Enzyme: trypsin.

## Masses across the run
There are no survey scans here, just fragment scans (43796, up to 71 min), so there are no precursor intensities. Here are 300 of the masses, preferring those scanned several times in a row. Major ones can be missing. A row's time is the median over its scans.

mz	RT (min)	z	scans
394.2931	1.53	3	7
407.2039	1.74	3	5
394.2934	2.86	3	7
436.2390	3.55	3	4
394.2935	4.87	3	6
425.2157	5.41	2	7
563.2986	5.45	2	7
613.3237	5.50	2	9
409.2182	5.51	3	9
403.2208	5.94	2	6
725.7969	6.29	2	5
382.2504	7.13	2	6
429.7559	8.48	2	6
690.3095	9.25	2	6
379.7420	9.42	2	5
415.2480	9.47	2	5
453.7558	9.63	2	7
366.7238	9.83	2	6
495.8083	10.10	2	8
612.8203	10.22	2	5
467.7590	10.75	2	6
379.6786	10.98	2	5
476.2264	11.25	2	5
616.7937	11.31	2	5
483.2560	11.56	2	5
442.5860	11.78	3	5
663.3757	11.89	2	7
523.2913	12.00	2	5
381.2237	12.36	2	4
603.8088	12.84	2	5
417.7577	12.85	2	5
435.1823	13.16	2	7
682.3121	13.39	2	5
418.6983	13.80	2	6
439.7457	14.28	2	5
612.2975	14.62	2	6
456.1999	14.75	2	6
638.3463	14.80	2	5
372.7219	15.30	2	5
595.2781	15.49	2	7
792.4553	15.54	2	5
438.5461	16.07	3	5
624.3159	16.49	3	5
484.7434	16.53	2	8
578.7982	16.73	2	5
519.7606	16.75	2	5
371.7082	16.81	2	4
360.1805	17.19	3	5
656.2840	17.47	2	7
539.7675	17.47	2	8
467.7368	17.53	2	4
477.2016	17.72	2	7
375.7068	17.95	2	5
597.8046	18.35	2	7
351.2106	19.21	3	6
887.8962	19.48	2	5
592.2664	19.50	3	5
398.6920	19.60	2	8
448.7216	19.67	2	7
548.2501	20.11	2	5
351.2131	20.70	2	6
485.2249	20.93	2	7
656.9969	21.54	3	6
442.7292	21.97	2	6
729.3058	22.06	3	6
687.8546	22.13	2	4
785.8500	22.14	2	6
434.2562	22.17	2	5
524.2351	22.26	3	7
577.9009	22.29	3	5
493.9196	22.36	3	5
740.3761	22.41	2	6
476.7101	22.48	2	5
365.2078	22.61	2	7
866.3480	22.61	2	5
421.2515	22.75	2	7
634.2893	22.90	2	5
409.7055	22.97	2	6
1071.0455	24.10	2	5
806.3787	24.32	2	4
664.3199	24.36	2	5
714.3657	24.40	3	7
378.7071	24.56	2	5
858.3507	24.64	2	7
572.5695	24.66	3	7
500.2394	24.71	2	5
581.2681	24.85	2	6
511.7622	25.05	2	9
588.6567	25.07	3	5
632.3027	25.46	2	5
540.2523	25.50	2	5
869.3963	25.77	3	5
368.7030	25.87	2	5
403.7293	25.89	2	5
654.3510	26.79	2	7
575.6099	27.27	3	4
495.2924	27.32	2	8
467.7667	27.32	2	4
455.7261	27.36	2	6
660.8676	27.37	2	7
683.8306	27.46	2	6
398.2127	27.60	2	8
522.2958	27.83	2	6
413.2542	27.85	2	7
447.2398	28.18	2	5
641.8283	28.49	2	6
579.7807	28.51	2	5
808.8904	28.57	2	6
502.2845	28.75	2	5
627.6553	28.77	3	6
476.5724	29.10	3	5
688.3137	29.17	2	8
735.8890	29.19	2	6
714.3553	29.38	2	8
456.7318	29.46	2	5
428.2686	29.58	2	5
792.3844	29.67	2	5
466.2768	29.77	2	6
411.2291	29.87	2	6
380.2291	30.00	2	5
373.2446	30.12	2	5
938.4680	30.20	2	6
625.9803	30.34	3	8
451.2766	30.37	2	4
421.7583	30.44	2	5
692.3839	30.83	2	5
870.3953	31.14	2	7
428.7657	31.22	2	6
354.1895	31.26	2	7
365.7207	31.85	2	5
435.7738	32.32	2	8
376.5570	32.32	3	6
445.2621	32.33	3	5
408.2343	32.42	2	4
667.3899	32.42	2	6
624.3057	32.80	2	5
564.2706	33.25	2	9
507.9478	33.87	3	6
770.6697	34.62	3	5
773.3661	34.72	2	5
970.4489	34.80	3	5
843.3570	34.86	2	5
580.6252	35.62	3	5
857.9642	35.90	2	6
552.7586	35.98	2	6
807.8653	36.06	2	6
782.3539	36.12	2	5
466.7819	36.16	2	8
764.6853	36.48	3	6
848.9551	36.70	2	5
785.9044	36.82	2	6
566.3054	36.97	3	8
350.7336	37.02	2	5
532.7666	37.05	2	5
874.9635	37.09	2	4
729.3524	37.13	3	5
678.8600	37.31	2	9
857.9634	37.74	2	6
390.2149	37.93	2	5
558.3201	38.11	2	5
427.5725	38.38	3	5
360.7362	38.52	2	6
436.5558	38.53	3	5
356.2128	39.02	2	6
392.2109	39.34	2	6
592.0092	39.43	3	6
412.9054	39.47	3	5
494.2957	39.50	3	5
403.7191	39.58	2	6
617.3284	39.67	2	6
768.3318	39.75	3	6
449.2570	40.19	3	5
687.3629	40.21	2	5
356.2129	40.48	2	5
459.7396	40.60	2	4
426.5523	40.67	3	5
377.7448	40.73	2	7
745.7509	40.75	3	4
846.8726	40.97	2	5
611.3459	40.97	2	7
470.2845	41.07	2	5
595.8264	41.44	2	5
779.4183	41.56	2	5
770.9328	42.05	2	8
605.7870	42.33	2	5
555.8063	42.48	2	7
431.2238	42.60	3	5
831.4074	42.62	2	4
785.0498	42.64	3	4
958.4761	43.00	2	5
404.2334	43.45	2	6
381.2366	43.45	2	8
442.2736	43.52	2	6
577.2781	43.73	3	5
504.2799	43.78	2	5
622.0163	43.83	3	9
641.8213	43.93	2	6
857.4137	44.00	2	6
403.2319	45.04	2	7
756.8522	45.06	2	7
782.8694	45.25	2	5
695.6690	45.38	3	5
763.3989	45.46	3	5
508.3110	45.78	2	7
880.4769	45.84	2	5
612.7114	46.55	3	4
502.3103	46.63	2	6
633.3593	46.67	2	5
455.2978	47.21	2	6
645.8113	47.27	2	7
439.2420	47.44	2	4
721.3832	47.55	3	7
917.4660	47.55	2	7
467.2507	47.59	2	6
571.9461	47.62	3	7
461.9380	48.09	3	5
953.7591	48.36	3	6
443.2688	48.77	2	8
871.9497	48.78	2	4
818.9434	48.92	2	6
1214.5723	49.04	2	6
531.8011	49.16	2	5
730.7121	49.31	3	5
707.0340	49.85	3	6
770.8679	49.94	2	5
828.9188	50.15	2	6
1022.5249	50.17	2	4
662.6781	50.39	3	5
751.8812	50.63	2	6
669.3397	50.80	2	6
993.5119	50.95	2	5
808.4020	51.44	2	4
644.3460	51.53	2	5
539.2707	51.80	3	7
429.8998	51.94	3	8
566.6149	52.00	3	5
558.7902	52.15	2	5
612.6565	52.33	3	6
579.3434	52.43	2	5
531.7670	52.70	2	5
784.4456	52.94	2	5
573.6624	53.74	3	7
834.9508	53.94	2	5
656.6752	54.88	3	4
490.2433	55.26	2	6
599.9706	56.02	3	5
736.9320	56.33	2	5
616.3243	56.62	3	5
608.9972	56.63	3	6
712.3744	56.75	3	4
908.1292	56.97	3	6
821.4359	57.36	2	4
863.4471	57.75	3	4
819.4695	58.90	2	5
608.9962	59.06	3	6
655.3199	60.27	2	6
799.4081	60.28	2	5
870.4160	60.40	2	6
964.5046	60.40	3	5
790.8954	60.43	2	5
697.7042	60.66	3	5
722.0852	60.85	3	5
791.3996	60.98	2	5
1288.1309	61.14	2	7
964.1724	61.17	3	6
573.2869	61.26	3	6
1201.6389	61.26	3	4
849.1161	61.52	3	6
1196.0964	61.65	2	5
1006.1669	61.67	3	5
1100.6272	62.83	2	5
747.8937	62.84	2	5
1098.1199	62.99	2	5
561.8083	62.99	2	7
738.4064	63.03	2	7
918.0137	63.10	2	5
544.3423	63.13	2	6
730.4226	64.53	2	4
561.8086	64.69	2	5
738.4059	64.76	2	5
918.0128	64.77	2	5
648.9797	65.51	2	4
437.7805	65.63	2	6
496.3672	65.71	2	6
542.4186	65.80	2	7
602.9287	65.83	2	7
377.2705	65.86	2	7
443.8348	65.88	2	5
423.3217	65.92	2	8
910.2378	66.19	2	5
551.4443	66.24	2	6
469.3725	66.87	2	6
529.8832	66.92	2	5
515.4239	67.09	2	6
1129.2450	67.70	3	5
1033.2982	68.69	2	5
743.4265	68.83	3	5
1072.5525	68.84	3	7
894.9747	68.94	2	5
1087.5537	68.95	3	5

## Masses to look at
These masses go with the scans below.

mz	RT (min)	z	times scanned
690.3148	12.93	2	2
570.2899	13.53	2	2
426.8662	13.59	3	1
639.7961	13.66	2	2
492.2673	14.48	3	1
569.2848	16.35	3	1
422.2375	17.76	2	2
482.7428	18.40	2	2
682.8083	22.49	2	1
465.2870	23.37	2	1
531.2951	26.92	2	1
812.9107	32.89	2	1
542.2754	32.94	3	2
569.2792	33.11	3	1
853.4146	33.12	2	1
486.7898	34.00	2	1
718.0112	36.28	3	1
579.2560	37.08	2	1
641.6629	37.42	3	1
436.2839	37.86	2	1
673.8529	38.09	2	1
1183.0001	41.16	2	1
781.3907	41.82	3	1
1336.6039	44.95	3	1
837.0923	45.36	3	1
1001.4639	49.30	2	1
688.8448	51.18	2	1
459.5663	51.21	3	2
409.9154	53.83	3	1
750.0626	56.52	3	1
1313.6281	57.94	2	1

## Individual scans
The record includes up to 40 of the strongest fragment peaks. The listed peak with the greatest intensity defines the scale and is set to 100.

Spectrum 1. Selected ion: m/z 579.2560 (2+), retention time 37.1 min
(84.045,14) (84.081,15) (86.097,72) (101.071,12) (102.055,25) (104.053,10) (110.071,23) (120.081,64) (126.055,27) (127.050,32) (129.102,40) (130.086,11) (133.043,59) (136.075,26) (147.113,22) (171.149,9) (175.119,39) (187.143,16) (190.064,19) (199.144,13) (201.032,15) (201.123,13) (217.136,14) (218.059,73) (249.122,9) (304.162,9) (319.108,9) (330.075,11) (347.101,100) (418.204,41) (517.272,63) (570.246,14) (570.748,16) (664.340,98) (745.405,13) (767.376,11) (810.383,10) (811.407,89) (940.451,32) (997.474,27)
Peptide call: C[+57.0215]GEFFVNER (confidence 99%)
Marked peaks:
175.119: y1
304.162: y2
418.204: y3
517.272: y4
664.340: y5
811.407: y6
940.451: y7
997.474: y8
218.059: b2
347.101: b3
133.043: a1
190.064: a2
319.108: a3
570.246: p-H2O^2+
84.045: immonium E-H2O
102.055: immonium E
120.081: immonium F
570.748: p-H2O^2+ 13C

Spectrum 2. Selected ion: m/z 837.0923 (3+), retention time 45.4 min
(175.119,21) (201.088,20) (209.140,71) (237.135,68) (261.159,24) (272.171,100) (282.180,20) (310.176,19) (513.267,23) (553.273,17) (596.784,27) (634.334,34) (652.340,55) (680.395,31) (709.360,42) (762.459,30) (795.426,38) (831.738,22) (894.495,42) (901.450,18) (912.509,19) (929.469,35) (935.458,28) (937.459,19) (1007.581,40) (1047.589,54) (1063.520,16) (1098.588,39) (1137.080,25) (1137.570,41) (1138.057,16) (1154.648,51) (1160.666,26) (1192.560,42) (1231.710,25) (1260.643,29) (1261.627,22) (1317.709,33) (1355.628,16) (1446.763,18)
Peptide call: HVNTTVGPEQEYFLVDKELYK (confidence 99%)
Marked peaks:
310.176: y2
680.395: y5
795.426: y6
894.495: y7
1007.581: y8
1154.648: y9
1317.709: y10
1446.763: y11
929.469: y15^2+
1137.080: y19^2+
237.135: b2
553.273: b5
652.340: b6
709.360: b7
935.458: b9
1063.520: b10
1192.560: b11
596.784: b11^2+
1355.628: b12
634.334: b6-H2O
209.140: a2
261.159: internal FL

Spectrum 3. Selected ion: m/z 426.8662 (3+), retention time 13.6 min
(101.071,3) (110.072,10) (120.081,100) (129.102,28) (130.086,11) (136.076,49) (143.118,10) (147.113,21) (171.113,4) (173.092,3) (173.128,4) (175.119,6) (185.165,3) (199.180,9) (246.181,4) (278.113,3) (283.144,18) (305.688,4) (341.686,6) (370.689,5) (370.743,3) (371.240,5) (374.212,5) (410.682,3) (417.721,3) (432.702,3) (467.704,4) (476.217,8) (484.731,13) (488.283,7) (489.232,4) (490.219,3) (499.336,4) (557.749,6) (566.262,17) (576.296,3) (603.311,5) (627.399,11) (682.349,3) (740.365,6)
Peptide call: FYNNHDNQVK (confidence 99%)
Marked peaks:
147.113: y1
246.181: y2
488.283: y4
603.311: y5
740.365: y6
370.689: y6^2+
484.731: y8^2+
566.262: y9^2+
129.102: y1-H2O
130.086: y1-NH3
476.217: y8-NH3^2+
283.144: a2
278.113: internal YN
101.071: immonium Q
110.072: immonium H
120.081: immonium F
136.076: immonium Y

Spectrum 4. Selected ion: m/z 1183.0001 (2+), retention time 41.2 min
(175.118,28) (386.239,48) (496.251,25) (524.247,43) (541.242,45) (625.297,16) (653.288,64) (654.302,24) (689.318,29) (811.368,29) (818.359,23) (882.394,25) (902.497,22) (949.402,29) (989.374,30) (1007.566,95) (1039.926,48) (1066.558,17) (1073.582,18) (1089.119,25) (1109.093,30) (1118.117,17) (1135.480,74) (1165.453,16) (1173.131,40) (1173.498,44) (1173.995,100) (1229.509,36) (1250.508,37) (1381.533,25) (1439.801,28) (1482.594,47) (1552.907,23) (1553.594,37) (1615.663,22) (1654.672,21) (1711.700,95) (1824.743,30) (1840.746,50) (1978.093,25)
Peptide call: IGDTHEGTATMDWMEQEQER with an M+1 precursor (confidence 90%)
Marked peaks:
175.118: y1
689.318: y5
818.359: y6
949.402: y7
1135.480: y8
1250.508: y9
1381.533: y10
1482.594: y11
1654.672: y13
1711.700: y14
1840.746: y15
1039.926: y17^2+
524.247: b5
653.288: b6
882.394: b9
1229.509: b12
496.251: a5
1173.498: p-H2O^2+
1173.995: p-H2O^2+ 13C

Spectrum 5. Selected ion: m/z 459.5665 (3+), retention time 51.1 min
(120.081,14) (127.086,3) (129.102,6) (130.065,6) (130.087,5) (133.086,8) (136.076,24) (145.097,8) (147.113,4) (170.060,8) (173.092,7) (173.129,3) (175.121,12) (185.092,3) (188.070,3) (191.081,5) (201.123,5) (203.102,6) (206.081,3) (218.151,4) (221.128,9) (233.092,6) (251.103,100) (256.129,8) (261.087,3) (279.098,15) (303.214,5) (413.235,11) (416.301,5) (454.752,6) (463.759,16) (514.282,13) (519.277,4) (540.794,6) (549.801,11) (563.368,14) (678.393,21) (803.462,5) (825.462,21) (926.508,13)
Peptide call: DYATTFDFLKR (confidence 99%)
Marked peaks:
175.121: y1
303.214: y2
416.301: y3
563.368: y4
678.393: y5
825.462: y6
413.235: y6^2+
926.508: y7
463.759: y7^2+
514.282: y8^2+
549.801: y9^2+
279.098: b2
454.752: y7-H2O^2+
540.794: y9-H2O^2+
261.087: b2-H2O
251.103: a2
145.097: internal AT-CO
173.092: internal AT
185.092: internal TT-H2O
203.102: internal TT
120.081: immonium F
136.076: immonium Y

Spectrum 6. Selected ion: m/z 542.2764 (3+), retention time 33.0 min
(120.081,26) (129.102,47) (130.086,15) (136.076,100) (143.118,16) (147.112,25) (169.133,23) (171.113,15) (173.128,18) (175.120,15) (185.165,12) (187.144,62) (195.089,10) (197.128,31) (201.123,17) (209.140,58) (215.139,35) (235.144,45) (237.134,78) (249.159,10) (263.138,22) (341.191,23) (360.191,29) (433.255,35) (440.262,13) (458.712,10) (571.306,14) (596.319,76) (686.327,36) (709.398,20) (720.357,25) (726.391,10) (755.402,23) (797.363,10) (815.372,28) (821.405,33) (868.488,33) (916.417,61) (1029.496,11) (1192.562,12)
Peptide call: HVPVYITEDMVGHK (confidence 99%)
Marked peaks:
147.112: y1
341.191: y3
440.262: y4
571.306: y5
686.327: y6
815.372: y7
916.417: y8
458.712: y8^2+
1029.496: y9
1192.562: y10
237.134: b2
433.255: b4
596.319: b5
709.398: b6
129.102: y1-H2O
130.086: y1-NH3
797.363: y7-H2O
209.140: a2
169.133: internal VP-CO
187.144: internal IT-CO
195.089: internal GH
197.128: internal VP
215.139: internal IT
235.144: internal VY-CO
263.138: internal VY
360.191: internal PVY
136.076: immonium Y

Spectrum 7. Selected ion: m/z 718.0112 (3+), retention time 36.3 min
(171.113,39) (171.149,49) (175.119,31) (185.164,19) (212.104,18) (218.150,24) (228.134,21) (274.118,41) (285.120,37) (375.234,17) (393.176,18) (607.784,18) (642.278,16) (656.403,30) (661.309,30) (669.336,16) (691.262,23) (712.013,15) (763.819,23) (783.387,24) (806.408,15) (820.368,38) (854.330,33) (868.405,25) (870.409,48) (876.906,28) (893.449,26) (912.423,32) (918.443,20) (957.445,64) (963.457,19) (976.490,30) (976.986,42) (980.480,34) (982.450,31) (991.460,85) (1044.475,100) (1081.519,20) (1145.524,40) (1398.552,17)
Peptide call: GIGTAILKDDGEKYYNEHE (confidence 99%)
Marked peaks:
285.120: y2
691.262: y5
854.330: y6
1398.552: y11
763.819: y12^2+
820.368: y13^2+
876.906: y14^2+
912.423: y15^2+
991.460: y17^2+
661.309: y17^3+
171.113: b2
228.134: b3
868.405: y14-NH3^2+
982.450: y17-H2O^2+
712.013: p-H2O^3+
Probable co-eluting peptide: GSFTSSSNFM[+15.9949]SIR (2+, m/z 718.82): y1 175.119, y3 375.234, b4 393.176, y5 669.336, y6 783.387, y7 870.409, y8 957.445, y9 1044.475, y10 1145.524

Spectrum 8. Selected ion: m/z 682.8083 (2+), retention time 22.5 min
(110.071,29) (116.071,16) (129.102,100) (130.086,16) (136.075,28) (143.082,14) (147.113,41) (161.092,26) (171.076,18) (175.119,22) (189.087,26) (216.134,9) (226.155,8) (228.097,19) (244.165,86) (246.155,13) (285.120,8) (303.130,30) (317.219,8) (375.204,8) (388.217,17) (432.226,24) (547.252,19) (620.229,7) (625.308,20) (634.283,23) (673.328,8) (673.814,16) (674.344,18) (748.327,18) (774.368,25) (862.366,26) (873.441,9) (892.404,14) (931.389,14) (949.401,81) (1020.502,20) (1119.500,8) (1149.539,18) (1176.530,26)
Peptide call: STGGLSNNSN[+0.9840]GMPK (confidence 99%)
Marked peaks:
147.113: y1
244.165: y2
375.204: y3
432.226: y4
547.252: y5
634.283: y6
748.327: y7
862.366: y8
949.401: y9
1119.500: y11
1176.530: y12
189.087: b2
303.130: b4
129.102: y1-H2O
130.086: y1-NH3
226.155: y2-H2O
931.389: y9-H2O
171.076: b2-H2O
228.097: b3-H2O
285.120: b4-H2O
161.092: a2

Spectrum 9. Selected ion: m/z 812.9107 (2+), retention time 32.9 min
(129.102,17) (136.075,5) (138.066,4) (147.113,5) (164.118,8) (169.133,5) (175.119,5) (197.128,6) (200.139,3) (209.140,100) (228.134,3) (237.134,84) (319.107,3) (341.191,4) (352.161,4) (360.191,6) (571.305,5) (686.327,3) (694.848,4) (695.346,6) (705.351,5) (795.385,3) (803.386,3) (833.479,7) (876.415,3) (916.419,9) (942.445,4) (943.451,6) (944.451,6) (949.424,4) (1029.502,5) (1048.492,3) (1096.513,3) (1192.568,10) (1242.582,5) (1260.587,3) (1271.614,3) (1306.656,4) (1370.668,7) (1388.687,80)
Same neutral mass as scan 6, in a different charge state and at about the same time. Shared peaks include scan 6's b2, y1, y3, y5, y6, y8, y9 and y10.
Peptide call: HVPVYITEDMVGHK (confidence 99%)
Marked peaks:
147.113: y1
341.191: y3
571.305: y5
686.327: y6
916.419: y8
1029.502: y9
1192.568: y10
1388.687: y12
694.848: y12^2+
237.134: b2
129.102: y1-H2O
1370.668: y12-H2O
209.140: a2
169.133: internal VP-CO
197.128: internal VP
360.191: internal PVY
136.075: immonium Y
695.346: y12^2+ 13C

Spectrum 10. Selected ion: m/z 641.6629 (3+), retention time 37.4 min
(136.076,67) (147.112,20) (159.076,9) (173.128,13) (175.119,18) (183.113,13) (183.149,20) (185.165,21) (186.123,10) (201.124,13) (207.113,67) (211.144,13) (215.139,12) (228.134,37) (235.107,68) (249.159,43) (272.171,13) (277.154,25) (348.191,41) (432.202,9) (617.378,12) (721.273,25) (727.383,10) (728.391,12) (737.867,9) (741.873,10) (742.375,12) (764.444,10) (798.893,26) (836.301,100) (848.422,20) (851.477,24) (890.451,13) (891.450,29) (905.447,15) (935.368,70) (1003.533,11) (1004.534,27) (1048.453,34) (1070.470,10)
Peptide call: INVNTEC[+57.0215]QLSFAAATRK (confidence 99%)
Marked peaks:
147.112: y1
617.378: y6
764.444: y7
851.477: y8
741.873: y13^2+
798.893: y14^2+
848.422: y15^2+
905.447: y16^2+
228.134: b2
742.375: y13^2+ 13C

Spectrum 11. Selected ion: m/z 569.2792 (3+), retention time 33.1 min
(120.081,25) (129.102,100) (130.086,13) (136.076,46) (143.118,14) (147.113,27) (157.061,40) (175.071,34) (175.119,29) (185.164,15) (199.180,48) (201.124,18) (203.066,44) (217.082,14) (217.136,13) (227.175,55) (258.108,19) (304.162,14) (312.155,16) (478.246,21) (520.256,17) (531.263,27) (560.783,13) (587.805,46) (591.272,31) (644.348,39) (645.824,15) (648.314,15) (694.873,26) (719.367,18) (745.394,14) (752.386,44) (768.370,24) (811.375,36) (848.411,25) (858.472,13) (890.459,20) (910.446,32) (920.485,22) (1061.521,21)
Peptide call: SDDTLLNVEKGTEER (confidence 99%)
Marked peaks:
175.119: y1
304.162: y2
591.272: y5
719.367: y6
848.411: y7
1061.521: y9
531.263: y9^2+
587.805: y10^2+
644.348: y11^2+
694.873: y12^2+
752.386: y13^2+
203.066: b2
175.071: a2

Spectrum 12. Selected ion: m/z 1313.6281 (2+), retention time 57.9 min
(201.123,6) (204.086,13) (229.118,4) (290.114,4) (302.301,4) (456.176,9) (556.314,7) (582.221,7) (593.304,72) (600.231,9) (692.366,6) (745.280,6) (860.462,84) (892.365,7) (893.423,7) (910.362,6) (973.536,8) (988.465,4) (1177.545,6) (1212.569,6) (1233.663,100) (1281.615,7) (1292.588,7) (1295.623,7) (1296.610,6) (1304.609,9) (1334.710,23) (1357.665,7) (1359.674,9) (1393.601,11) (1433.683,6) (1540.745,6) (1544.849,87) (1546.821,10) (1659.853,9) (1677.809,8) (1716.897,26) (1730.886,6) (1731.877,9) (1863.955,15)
Peptide call: GSYYEYFGDPLTPYLPAVPSSFR (confidence 99%)
Marked peaks:
593.304: y5
692.366: y6
860.462: y8
1233.663: y11
1334.710: y12
1544.849: y14
1716.897: y16
1863.955: y17
600.231: b5
910.362: b7
1393.601: b12
290.114: b3-H2O
582.221: b5-H2O
745.280: b6-H2O
456.176: internal YYE

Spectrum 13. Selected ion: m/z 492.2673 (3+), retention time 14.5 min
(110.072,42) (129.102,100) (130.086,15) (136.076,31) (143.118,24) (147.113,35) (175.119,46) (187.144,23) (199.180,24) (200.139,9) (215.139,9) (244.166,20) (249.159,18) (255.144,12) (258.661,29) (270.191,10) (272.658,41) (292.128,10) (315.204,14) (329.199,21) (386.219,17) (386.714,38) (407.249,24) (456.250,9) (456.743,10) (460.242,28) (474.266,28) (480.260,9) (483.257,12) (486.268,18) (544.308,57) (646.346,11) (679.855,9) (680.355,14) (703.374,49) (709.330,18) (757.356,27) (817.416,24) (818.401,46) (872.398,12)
Peptide call: LRHHLN[+0.9840]GTATTPR (confidence 75%); alternatively IRHHLN[+0.9840]GTATTPR (confidence 25%)
Marked peaks under the best match:
175.119: y1
474.266: y4
646.346: y6
703.374: y7
818.401: y8
270.191: b2
407.249: b3
544.308: b4
272.658: b4^2+
329.199: b5^2+
386.714: b6^2+
255.144: y2-NH3
456.250: y4-H2O
456.743: b8-H2O^2+
486.268: p-H2O^3+
110.072: immonium H

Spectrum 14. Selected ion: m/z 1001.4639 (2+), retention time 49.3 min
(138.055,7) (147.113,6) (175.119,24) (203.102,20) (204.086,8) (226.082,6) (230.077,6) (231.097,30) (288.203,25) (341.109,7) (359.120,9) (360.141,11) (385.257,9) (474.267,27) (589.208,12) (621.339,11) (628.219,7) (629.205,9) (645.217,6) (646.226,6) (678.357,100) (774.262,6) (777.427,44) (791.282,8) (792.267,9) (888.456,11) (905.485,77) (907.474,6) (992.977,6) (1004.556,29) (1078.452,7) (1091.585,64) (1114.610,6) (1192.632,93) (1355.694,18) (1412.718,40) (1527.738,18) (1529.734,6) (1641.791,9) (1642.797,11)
Peptide call: TEENDGYTSVQVGFGEIR with an M+1 precursor (confidence 99%)
Marked peaks:
175.119: y1
288.203: y2
474.267: y4
621.339: y5
678.357: y6
777.427: y7
905.485: y8
1004.556: y9
1091.585: y10
1192.632: y11
1355.694: y12
1412.718: y13
1527.738: y14
1641.791: y15
231.097: b2
360.141: b3
589.208: b5
646.226: b6
888.456: y8-NH3
628.219: b6-H2O
629.205: b6-NH3
791.282: b7-H2O
792.267: b7-NH3
203.102: a2
230.077: internal ND
341.109: internal END-H2O
359.120: internal END
1642.797: y15 13C

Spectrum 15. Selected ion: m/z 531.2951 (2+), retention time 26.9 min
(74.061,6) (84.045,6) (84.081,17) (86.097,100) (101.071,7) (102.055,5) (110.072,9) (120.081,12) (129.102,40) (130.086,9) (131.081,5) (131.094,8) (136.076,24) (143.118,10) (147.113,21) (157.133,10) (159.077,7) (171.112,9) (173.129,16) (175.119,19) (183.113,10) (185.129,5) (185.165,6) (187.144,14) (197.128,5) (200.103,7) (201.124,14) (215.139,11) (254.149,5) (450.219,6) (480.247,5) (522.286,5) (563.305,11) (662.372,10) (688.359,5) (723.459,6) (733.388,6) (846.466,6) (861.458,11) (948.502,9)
Peptide call: LSAQVIESSK (confidence 99%)
Marked peaks:
147.113: y1
450.219: y4
563.305: y5
662.372: y6
948.502: y9
201.124: b2
129.102: y1-H2O
130.086: y1-NH3
183.113: b2-H2O
254.149: b3-H2O
173.129: a2
522.286: p-H2O^2+
131.081: internal SA-CO
159.077: internal SA
200.103: internal AQ
84.045: immonium E-H2O
84.081: immonium K-NH3
86.097: immonium L/I
101.071: immonium Q
102.055: immonium E

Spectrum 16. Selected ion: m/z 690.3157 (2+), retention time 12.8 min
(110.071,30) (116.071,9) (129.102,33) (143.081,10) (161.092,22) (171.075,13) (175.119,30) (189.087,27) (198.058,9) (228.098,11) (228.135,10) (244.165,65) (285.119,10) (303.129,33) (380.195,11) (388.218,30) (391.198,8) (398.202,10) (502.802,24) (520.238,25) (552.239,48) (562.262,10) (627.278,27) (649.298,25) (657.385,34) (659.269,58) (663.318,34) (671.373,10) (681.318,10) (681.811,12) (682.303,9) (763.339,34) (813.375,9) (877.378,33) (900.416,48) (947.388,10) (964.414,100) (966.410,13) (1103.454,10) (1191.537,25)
Compared with scan 8, this peptide measures about 15.01 Da heavier. Shared peaks include scan 8's b2, b4 and y2. Moved by the same mass: that scan's y5 to 562.262, y6 to 649.298, y7 to 763.339, y8 to 877.378, y9 to 964.414.
Peptide call: STGGLSNNSNGM[+15.9949]PK (confidence 99%)
Marked peaks:
244.165: y2
391.198: y3
562.262: y5
649.298: y6
763.339: y7
877.378: y8
964.414: y9
1191.537: y12
189.087: b2
303.129: b4
129.102: y1-H2O
900.416: y9-CH4SO
947.388: y9-NH3
171.075: b2-H2O
228.098: b3-H2O
285.119: b4-H2O
398.202: b5-H2O
161.092: a2
228.135: internal GGL

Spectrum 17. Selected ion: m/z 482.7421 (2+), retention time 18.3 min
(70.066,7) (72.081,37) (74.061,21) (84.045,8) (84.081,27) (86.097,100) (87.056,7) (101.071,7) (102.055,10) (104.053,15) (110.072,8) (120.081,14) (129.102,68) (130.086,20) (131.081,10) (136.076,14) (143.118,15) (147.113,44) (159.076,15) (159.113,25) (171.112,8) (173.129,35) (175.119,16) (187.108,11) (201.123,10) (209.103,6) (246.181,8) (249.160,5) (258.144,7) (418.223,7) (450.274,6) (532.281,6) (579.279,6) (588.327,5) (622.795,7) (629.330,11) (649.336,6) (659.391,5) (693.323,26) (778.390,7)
Peptide call: TGINM[+15.9949]DAVK (confidence 99%)
Marked peaks:
147.113: y1
246.181: y2
579.279: y5
693.323: y6
159.076: b2
129.102: y1-H2O
130.086: y1-NH3
74.061: a1
131.081: a2
143.118: internal GI-CO
171.112: internal GI
72.081: immonium V
84.081: immonium K-NH3
86.097: immonium L/I
87.056: immonium N
104.053: immonium M

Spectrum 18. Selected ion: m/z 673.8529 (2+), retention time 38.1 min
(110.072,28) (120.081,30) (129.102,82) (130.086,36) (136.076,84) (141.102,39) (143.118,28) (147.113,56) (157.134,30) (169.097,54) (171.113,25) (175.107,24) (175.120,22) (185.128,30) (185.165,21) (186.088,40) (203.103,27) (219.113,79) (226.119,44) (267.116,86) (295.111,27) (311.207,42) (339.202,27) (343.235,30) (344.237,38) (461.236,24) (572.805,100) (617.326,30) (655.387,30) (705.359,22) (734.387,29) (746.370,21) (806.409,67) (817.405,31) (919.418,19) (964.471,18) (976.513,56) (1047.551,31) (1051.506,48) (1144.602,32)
Peptide call: TTPAGITAADAMVK (confidence 90%)
Marked peaks:
147.113: y1
705.359: y7
806.409: y8
976.513: y10
1047.551: y11
1144.602: y12
572.805: y12^2+
203.103: b2
129.102: y1-H2O
130.086: y1-NH3
175.107: a2
226.119: internal PAG
339.202: internal PAGI
Probable co-eluting peptide: YMSFAEGVEQGK (2+, m/z 673.31): b2 295.111, y4 461.236, y6 617.326, y7 746.370, y8 817.405, y9 964.471, y10 1051.506

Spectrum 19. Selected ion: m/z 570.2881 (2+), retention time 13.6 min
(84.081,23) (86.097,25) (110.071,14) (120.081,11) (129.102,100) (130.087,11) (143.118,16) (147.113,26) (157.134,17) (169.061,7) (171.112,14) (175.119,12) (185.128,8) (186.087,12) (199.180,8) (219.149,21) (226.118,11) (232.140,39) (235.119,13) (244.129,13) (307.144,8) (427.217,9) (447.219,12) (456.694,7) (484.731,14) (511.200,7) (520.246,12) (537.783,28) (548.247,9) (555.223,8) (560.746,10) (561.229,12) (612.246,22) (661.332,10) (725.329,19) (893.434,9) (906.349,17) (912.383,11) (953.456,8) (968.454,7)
Peptide call: VADKLTGM[+15.9949]C[+57.0215]K with an M+1 precursor (confidence 99%)
Marked peaks:
147.113: y1
307.144: y2
511.200: y4
612.246: y5
725.329: y6
427.217: y7^2+
968.454: y8
484.731: y8^2+
520.246: y9^2+
171.112: b2
129.102: y1-H2O
130.087: y1-NH3
548.247: y5-CH4SO
661.332: y6-CH4SO
143.118: a2
537.783: p-CH4SO^2+
84.081: immonium K-NH3
86.097: immonium L/I

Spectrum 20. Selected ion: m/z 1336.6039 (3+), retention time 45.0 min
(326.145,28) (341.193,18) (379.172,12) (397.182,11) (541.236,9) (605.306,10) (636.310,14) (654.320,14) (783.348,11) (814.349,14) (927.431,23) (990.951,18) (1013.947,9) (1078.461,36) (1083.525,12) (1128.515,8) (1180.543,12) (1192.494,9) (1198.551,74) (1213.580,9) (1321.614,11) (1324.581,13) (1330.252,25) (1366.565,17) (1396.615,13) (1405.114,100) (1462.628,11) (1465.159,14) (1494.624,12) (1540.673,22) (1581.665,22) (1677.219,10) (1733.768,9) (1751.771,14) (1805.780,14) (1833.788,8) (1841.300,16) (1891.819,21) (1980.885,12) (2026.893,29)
Peptide call: SHTAGSLC[+57.0215]IGVDPNRNWDAGFGLSGASSNPC[+57.0215]SETYHGK with an M+1 precursor (confidence 90%)
Marked peaks:
341.193: y3
605.306: y5
1078.461: y9
1192.494: y10
1366.565: y12
1494.624: y14
1581.665: y15
1751.771: y17
2026.893: y20
1013.947: y20^2+
1405.114: y26^2+
1462.628: y27^2+
1540.673: y29^2+
1677.219: y31^2+
1733.768: y32^2+
1805.780: y34^2+
1841.300: y35^2+
1891.819: y36^2+
326.145: b3
397.182: b4
541.236: b6
654.320: b7
814.349: b8
927.431: b9
1083.525: b11
1198.551: b12
1980.885: b18
990.951: b18^2+
1128.515: b21^2+
1213.580: b23^2+
1465.159: b29^2+
1833.788: b35^2+
1396.615: y26-NH3^2+
379.172: b4-H2O
636.310: b7-H2O
1180.543: b12-H2O
1330.252: p-H2O^3+
783.348: internal PNRNWD

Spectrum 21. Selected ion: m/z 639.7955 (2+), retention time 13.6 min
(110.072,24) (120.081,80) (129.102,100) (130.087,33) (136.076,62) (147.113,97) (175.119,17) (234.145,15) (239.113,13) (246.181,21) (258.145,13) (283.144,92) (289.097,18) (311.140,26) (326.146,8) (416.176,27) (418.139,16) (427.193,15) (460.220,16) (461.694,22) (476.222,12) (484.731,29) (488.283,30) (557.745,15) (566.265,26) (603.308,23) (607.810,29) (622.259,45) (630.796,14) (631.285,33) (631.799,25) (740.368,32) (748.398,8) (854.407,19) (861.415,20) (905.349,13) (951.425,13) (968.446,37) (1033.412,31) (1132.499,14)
The same neutral mass as scan 3, in a different charge state and at about the same time. Recurring here: that scan's y1, y2, y4, y5, y6, y8^2+ and y9^2+.
Peptide call: FYNNHDNQVK (confidence 99%)
Marked peaks:
147.113: y1
246.181: y2
488.283: y4
603.308: y5
740.368: y6
854.407: y7
968.446: y8
484.731: y8^2+
566.265: y9^2+
311.140: b2
905.349: b7
1033.412: b8
129.102: y1-H2O
130.087: y1-NH3
951.425: y8-NH3
476.222: y8-NH3^2+
557.745: b9-H2O^2+
283.144: a2
630.796: p-H2O^2+
631.285: p-NH3^2+
110.072: immonium H
120.081: immonium F
136.076: immonium Y

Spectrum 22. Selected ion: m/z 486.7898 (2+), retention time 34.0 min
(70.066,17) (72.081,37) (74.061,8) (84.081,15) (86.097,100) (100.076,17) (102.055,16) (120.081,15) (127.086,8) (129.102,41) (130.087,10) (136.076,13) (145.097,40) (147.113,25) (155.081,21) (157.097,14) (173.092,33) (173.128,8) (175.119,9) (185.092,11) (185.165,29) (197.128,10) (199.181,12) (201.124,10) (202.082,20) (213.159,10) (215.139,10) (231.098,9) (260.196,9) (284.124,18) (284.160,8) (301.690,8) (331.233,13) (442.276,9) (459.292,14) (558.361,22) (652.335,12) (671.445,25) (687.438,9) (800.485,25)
Peptide call: ATELVQALK (confidence 99%)
Marked peaks:
147.113: y1
260.196: y2
331.233: y3
459.292: y4
558.361: y5
671.445: y6
800.485: y7
173.092: b2
129.102: y1-H2O
130.087: y1-NH3
155.081: b2-H2O
284.124: b3-H2O
145.097: a2
185.165: internal LV-CO
213.159: internal LV
231.098: internal TE
72.081: immonium V
74.061: immonium T
84.081: immonium K-NH3
86.097: immonium L/I
102.055: immonium E

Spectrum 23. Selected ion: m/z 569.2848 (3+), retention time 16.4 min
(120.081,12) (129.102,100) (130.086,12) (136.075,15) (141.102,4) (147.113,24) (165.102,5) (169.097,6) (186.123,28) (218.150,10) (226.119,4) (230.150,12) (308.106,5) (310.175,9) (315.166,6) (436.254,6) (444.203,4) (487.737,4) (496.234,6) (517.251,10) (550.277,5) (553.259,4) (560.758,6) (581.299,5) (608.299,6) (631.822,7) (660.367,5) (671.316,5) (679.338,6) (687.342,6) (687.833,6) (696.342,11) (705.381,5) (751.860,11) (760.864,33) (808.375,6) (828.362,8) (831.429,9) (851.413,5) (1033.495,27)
Peptide call: GKEETKPQEAGDAFAK (confidence 99%)
Marked peaks:
147.113: y1
218.150: y2
436.254: y4
608.299: y6
679.338: y7
808.375: y8
1033.495: y10
517.251: y10^2+
581.299: y11^2+
631.822: y12^2+
696.342: y13^2+
760.864: y14^2+
550.277: y15^3+
186.123: b2
315.166: b3
444.203: b4
671.316: b13^2+
129.102: y1-H2O
130.086: y1-NH3
687.342: y13-H2O^2+
687.833: y13-NH3^2+
751.860: y14-H2O^2+
169.097: b2-NH3
226.119: internal PQ
230.150: internal TK
120.081: immonium F

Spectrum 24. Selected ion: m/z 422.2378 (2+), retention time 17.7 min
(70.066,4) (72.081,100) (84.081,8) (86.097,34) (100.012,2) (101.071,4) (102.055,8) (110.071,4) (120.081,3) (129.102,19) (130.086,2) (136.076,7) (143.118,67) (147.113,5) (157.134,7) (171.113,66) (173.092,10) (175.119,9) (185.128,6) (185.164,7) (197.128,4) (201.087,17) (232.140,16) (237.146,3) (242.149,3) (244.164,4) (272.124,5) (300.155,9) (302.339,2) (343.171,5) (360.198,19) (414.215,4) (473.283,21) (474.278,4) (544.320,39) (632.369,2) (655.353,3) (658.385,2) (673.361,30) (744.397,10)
Peptide call: VAEALQGR (confidence 99%)
Marked peaks:
175.119: y1
232.140: y2
360.198: y3
473.283: y4
237.146: y4^2+
544.320: y5
673.361: y6
744.397: y7
171.113: b2
300.155: b3
343.171: y3-NH3
655.353: y6-H2O
143.118: a2
157.134: internal AL-CO
173.092: internal AE-CO
185.128: internal AL
201.087: internal AE
242.149: internal LQ
272.124: internal AEA
72.081: immonium V
86.097: immonium L/I
101.071: immonium Q
102.055: immonium E

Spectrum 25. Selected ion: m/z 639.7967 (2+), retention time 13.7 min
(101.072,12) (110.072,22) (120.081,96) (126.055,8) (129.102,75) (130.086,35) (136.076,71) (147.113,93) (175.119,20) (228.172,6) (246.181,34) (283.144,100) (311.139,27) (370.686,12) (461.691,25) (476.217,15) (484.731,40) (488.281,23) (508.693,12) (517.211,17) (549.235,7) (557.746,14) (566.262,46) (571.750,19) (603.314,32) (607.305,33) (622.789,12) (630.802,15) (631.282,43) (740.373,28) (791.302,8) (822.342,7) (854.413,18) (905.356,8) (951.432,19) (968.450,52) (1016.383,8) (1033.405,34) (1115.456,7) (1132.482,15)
Same neutral mass as scan 3, in a different charge state and at about the same time. The peaks in common include scan 3's y1, y2, y4, y5, y6, y6^2+, y8^2+ and y9^2+.
Peptide call: FYNNHDNQVK (confidence 99%)
Marked peaks:
147.113: y1
246.181: y2
488.281: y4
603.314: y5
740.373: y6
370.686: y6^2+
854.413: y7
968.450: y8
484.731: y8^2+
566.262: y9^2+
311.139: b2
791.302: b6
905.356: b7
1033.405: b8
517.211: b8^2+
1132.482: b9
129.102: y1-H2O
130.086: y1-NH3
228.172: y2-H2O
951.432: y8-NH3
476.217: y8-NH3^2+
1016.383: b8-NH3
508.693: b8-NH3^2+
1115.456: b9-NH3
557.746: b9-H2O^2+
283.144: a2
630.802: p-H2O^2+
631.282: p-NH3^2+
101.072: immonium Q
110.072: immonium H
120.081: immonium F
136.076: immonium Y

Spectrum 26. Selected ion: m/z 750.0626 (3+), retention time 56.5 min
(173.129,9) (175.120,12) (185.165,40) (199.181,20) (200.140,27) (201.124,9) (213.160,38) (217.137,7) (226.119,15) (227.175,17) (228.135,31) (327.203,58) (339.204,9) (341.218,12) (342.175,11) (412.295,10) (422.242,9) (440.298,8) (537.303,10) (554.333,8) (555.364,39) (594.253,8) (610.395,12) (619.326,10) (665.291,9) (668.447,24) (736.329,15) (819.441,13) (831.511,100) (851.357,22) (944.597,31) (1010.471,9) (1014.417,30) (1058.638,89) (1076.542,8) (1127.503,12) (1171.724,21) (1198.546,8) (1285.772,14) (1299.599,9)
Peptide call: SISKDTLLEAIEQSLIQAC[+57.0215]K with an M+1 precursor (confidence 40%); alternatively SISKDTLLEAIEQ[+0.9840]SLIQAC[+57.0215]K (confidence 10%); alternatively something unlisted (confidence 50%)
Marked peaks under the best match:
619.326: y5
819.441: y7
1076.542: y9
201.124: b2
173.129: a2

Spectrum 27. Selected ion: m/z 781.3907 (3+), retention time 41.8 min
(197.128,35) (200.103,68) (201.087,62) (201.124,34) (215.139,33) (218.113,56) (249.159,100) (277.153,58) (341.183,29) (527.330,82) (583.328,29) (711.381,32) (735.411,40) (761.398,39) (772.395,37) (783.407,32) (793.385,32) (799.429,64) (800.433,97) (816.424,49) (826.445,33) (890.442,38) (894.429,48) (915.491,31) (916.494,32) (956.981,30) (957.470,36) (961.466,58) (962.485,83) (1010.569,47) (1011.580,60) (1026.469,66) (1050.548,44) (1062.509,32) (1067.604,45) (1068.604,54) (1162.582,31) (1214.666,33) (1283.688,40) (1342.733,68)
Peptide call: VSHANILSIDTTEAESM[+15.9949]PGVVR (confidence 90%)
Marked peaks:
527.330: y5
761.398: y7
890.442: y8
961.466: y9
735.411: b7
1050.548: b10
826.445: y8-CH4SO
1026.469: b20-NH3^2+

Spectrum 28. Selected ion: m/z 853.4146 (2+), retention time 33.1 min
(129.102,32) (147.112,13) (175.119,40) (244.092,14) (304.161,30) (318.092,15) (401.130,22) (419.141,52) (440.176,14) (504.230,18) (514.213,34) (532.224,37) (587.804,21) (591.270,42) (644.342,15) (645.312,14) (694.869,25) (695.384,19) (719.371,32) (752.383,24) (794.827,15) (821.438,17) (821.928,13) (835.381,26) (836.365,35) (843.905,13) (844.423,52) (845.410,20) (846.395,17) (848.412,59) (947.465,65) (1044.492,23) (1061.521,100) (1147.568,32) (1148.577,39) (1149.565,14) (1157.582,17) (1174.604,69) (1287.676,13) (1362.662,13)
The same neutral mass as scan 11, at another charge and at about the same time. The peaks in common include that scan's y5, y6, y7, y9, y10^2+, y11^2+, y12^2+ and y13^2+.
Peptide call: SDDTLLNVEKGTEER (confidence 99%)
Marked peaks:
175.119: y1
304.161: y2
591.270: y5
719.371: y6
848.412: y7
947.465: y8
1061.521: y9
1174.604: y10
587.804: y10^2+
1287.676: y11
644.342: y11^2+
694.869: y12^2+
752.383: y13^2+
318.092: b3
419.141: b4
532.224: b5
645.312: b6
1044.492: y9-NH3
1157.582: y10-NH3
401.130: b4-H2O
514.213: b5-H2O
504.230: a5

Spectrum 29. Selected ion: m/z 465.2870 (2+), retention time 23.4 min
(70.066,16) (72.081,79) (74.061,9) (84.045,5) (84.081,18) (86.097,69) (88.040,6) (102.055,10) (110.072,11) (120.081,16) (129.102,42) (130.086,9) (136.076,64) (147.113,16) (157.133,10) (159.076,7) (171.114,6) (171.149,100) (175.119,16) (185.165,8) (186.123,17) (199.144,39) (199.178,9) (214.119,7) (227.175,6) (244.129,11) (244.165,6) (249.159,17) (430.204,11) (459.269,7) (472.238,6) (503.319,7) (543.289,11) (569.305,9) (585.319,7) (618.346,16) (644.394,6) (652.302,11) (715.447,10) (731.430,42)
Peptide call: VVIDDKLK (confidence 95%)
Marked peaks:
147.113: y1
503.319: y4
618.346: y5
731.430: y6
199.144: b2
129.102: y1-H2O
130.086: y1-NH3
171.149: a2
244.129: internal DK
472.238: internal IDDK
72.081: immonium V
84.081: immonium K-NH3
86.097: immonium L/I
88.040: immonium D

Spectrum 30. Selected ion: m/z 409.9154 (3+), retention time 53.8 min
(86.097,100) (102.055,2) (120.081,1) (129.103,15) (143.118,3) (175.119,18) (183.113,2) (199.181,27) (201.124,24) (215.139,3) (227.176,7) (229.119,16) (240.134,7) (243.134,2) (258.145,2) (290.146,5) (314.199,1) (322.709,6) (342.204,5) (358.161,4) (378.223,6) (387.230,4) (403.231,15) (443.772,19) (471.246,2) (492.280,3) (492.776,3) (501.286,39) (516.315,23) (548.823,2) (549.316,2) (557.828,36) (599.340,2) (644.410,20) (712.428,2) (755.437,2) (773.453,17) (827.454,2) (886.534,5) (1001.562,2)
Peptide call: ILDLEKLLDR (confidence 99%)
Marked peaks:
175.119: y1
290.146: y2
403.231: y3
516.315: y4
644.410: y5
322.709: y5^2+
773.453: y6
387.230: y6^2+
886.534: y7
443.772: y7^2+
1001.562: y8
501.286: y8^2+
557.828: y9^2+
227.176: b2
342.204: b3
712.428: b6
314.199: y5-NH3^2+
755.437: y6-H2O
378.223: y6-H2O^2+
492.280: y8-H2O^2+
492.776: y8-NH3^2+
548.823: y9-H2O^2+
549.316: y9-NH3^2+
199.181: a2
201.124: internal LD-CO
215.139: internal LE-CO
229.119: internal LD
240.134: internal EK-H2O
243.134: internal LE
258.145: internal EK
358.161: internal DLE
471.246: internal LDLE
86.097: immonium L/I
102.055: immonium E

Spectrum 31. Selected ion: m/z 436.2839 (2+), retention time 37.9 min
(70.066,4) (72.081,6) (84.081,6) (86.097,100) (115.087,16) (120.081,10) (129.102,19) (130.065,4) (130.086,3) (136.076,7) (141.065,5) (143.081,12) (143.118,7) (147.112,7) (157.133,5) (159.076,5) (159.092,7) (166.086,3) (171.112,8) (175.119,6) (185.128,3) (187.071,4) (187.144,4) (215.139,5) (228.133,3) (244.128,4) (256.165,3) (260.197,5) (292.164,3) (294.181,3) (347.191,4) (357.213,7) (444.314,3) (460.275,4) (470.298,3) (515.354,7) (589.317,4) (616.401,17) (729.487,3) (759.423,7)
Peptide call: AAITAALIK (confidence 99%)
Marked peaks:
147.112: y1
260.197: y2
444.314: y4
515.354: y5
616.401: y6
729.487: y7
143.081: b2
256.165: b3
357.213: b4
129.102: y1-H2O
130.086: y1-NH3
115.087: a2
157.133: internal AI-CO
185.128: internal AI
187.144: internal IT-CO
215.139: internal IT
244.128: internal TAA
84.081: immonium K-NH3
86.097: immonium L/I

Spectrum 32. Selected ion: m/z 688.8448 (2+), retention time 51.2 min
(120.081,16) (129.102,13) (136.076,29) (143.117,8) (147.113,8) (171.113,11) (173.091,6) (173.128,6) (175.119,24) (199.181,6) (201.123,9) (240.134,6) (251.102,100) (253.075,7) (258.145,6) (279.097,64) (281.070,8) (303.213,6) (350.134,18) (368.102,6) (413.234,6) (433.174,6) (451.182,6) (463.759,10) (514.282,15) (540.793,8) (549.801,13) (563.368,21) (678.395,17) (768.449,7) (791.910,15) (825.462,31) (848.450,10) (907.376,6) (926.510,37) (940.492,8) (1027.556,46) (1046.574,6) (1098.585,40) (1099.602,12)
The same neutral mass as scan 5, at another charge and at about the same time. Shared peaks include that scan's y4, y5, y6, y6^2+, y7, y7^2+, y8^2+ and y9^2+.
Peptide call: DYATTFDFLKR (confidence 99%)
Marked peaks:
175.119: y1
303.213: y2
563.368: y4
678.395: y5
825.462: y6
413.234: y6^2+
926.510: y7
463.759: y7^2+
1027.556: y8
514.282: y8^2+
1098.585: y9
549.801: y9^2+
279.097: b2
350.134: b3
451.182: b4
540.793: y9-H2O^2+
433.174: b4-H2O
251.102: a2
173.091: internal AT
120.081: immonium F
136.076: immonium Y

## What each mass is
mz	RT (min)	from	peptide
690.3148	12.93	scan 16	STGGLSNNSNGM[+15.9949]PK
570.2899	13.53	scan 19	VADKLTGM[+15.9949]C[+57.0215]K with an M+1 precursor
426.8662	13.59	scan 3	FYNNHDNQVK
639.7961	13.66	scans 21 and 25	FYNNHDNQVK
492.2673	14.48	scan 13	LRHHLN[+0.9840]GTATTPR (I or L uncertain)
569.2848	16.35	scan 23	GKEETKPQEAGDAFAK
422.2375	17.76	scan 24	VAEALQGR
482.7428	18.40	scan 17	TGINM[+15.9949]DAVK
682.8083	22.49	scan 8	STGGLSNNSN[+0.9840]GMPK
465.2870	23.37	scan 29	VVIDDKLK
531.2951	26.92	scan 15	LSAQVIESSK
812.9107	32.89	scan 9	HVPVYITEDMVGHK
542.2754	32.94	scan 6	HVPVYITEDMVGHK
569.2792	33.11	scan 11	SDDTLLNVEKGTEER
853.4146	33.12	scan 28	SDDTLLNVEKGTEER
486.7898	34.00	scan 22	ATELVQALK
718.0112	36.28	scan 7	GIGTAILKDDGEKYYNEHE
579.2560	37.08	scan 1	C[+57.0215]GEFFVNER
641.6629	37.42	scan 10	INVNTEC[+57.0215]QLSFAAATRK
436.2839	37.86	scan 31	AAITAALIK
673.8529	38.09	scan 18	TTPAGITAADAMVK
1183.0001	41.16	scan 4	IGDTHEGTATMDWMEQEQER with an M+1 precursor
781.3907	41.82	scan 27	VSHANILSIDTTEAESM[+15.9949]PGVVR
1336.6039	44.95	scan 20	SHTAGSLC[+57.0215]IGVDPNRNWDAGFGLSGASSNPC[+57.0215]SETYHGK with an M+1 precursor
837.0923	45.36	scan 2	HVNTTVGPEQEYFLVDKELYK
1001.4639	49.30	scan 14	TEENDGYTSVQVGFGEIR with an M+1 precursor
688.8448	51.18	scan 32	DYATTFDFLKR
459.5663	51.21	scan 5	DYATTFDFLKR
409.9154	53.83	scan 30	ILDLEKLLDR
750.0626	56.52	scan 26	SISKDTLLEAIEQSLIQAC[+57.0215]K with an M+1 precursor (only a guess)
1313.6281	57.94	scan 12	GSYYEYFGDPLTPYLPAVPSSFR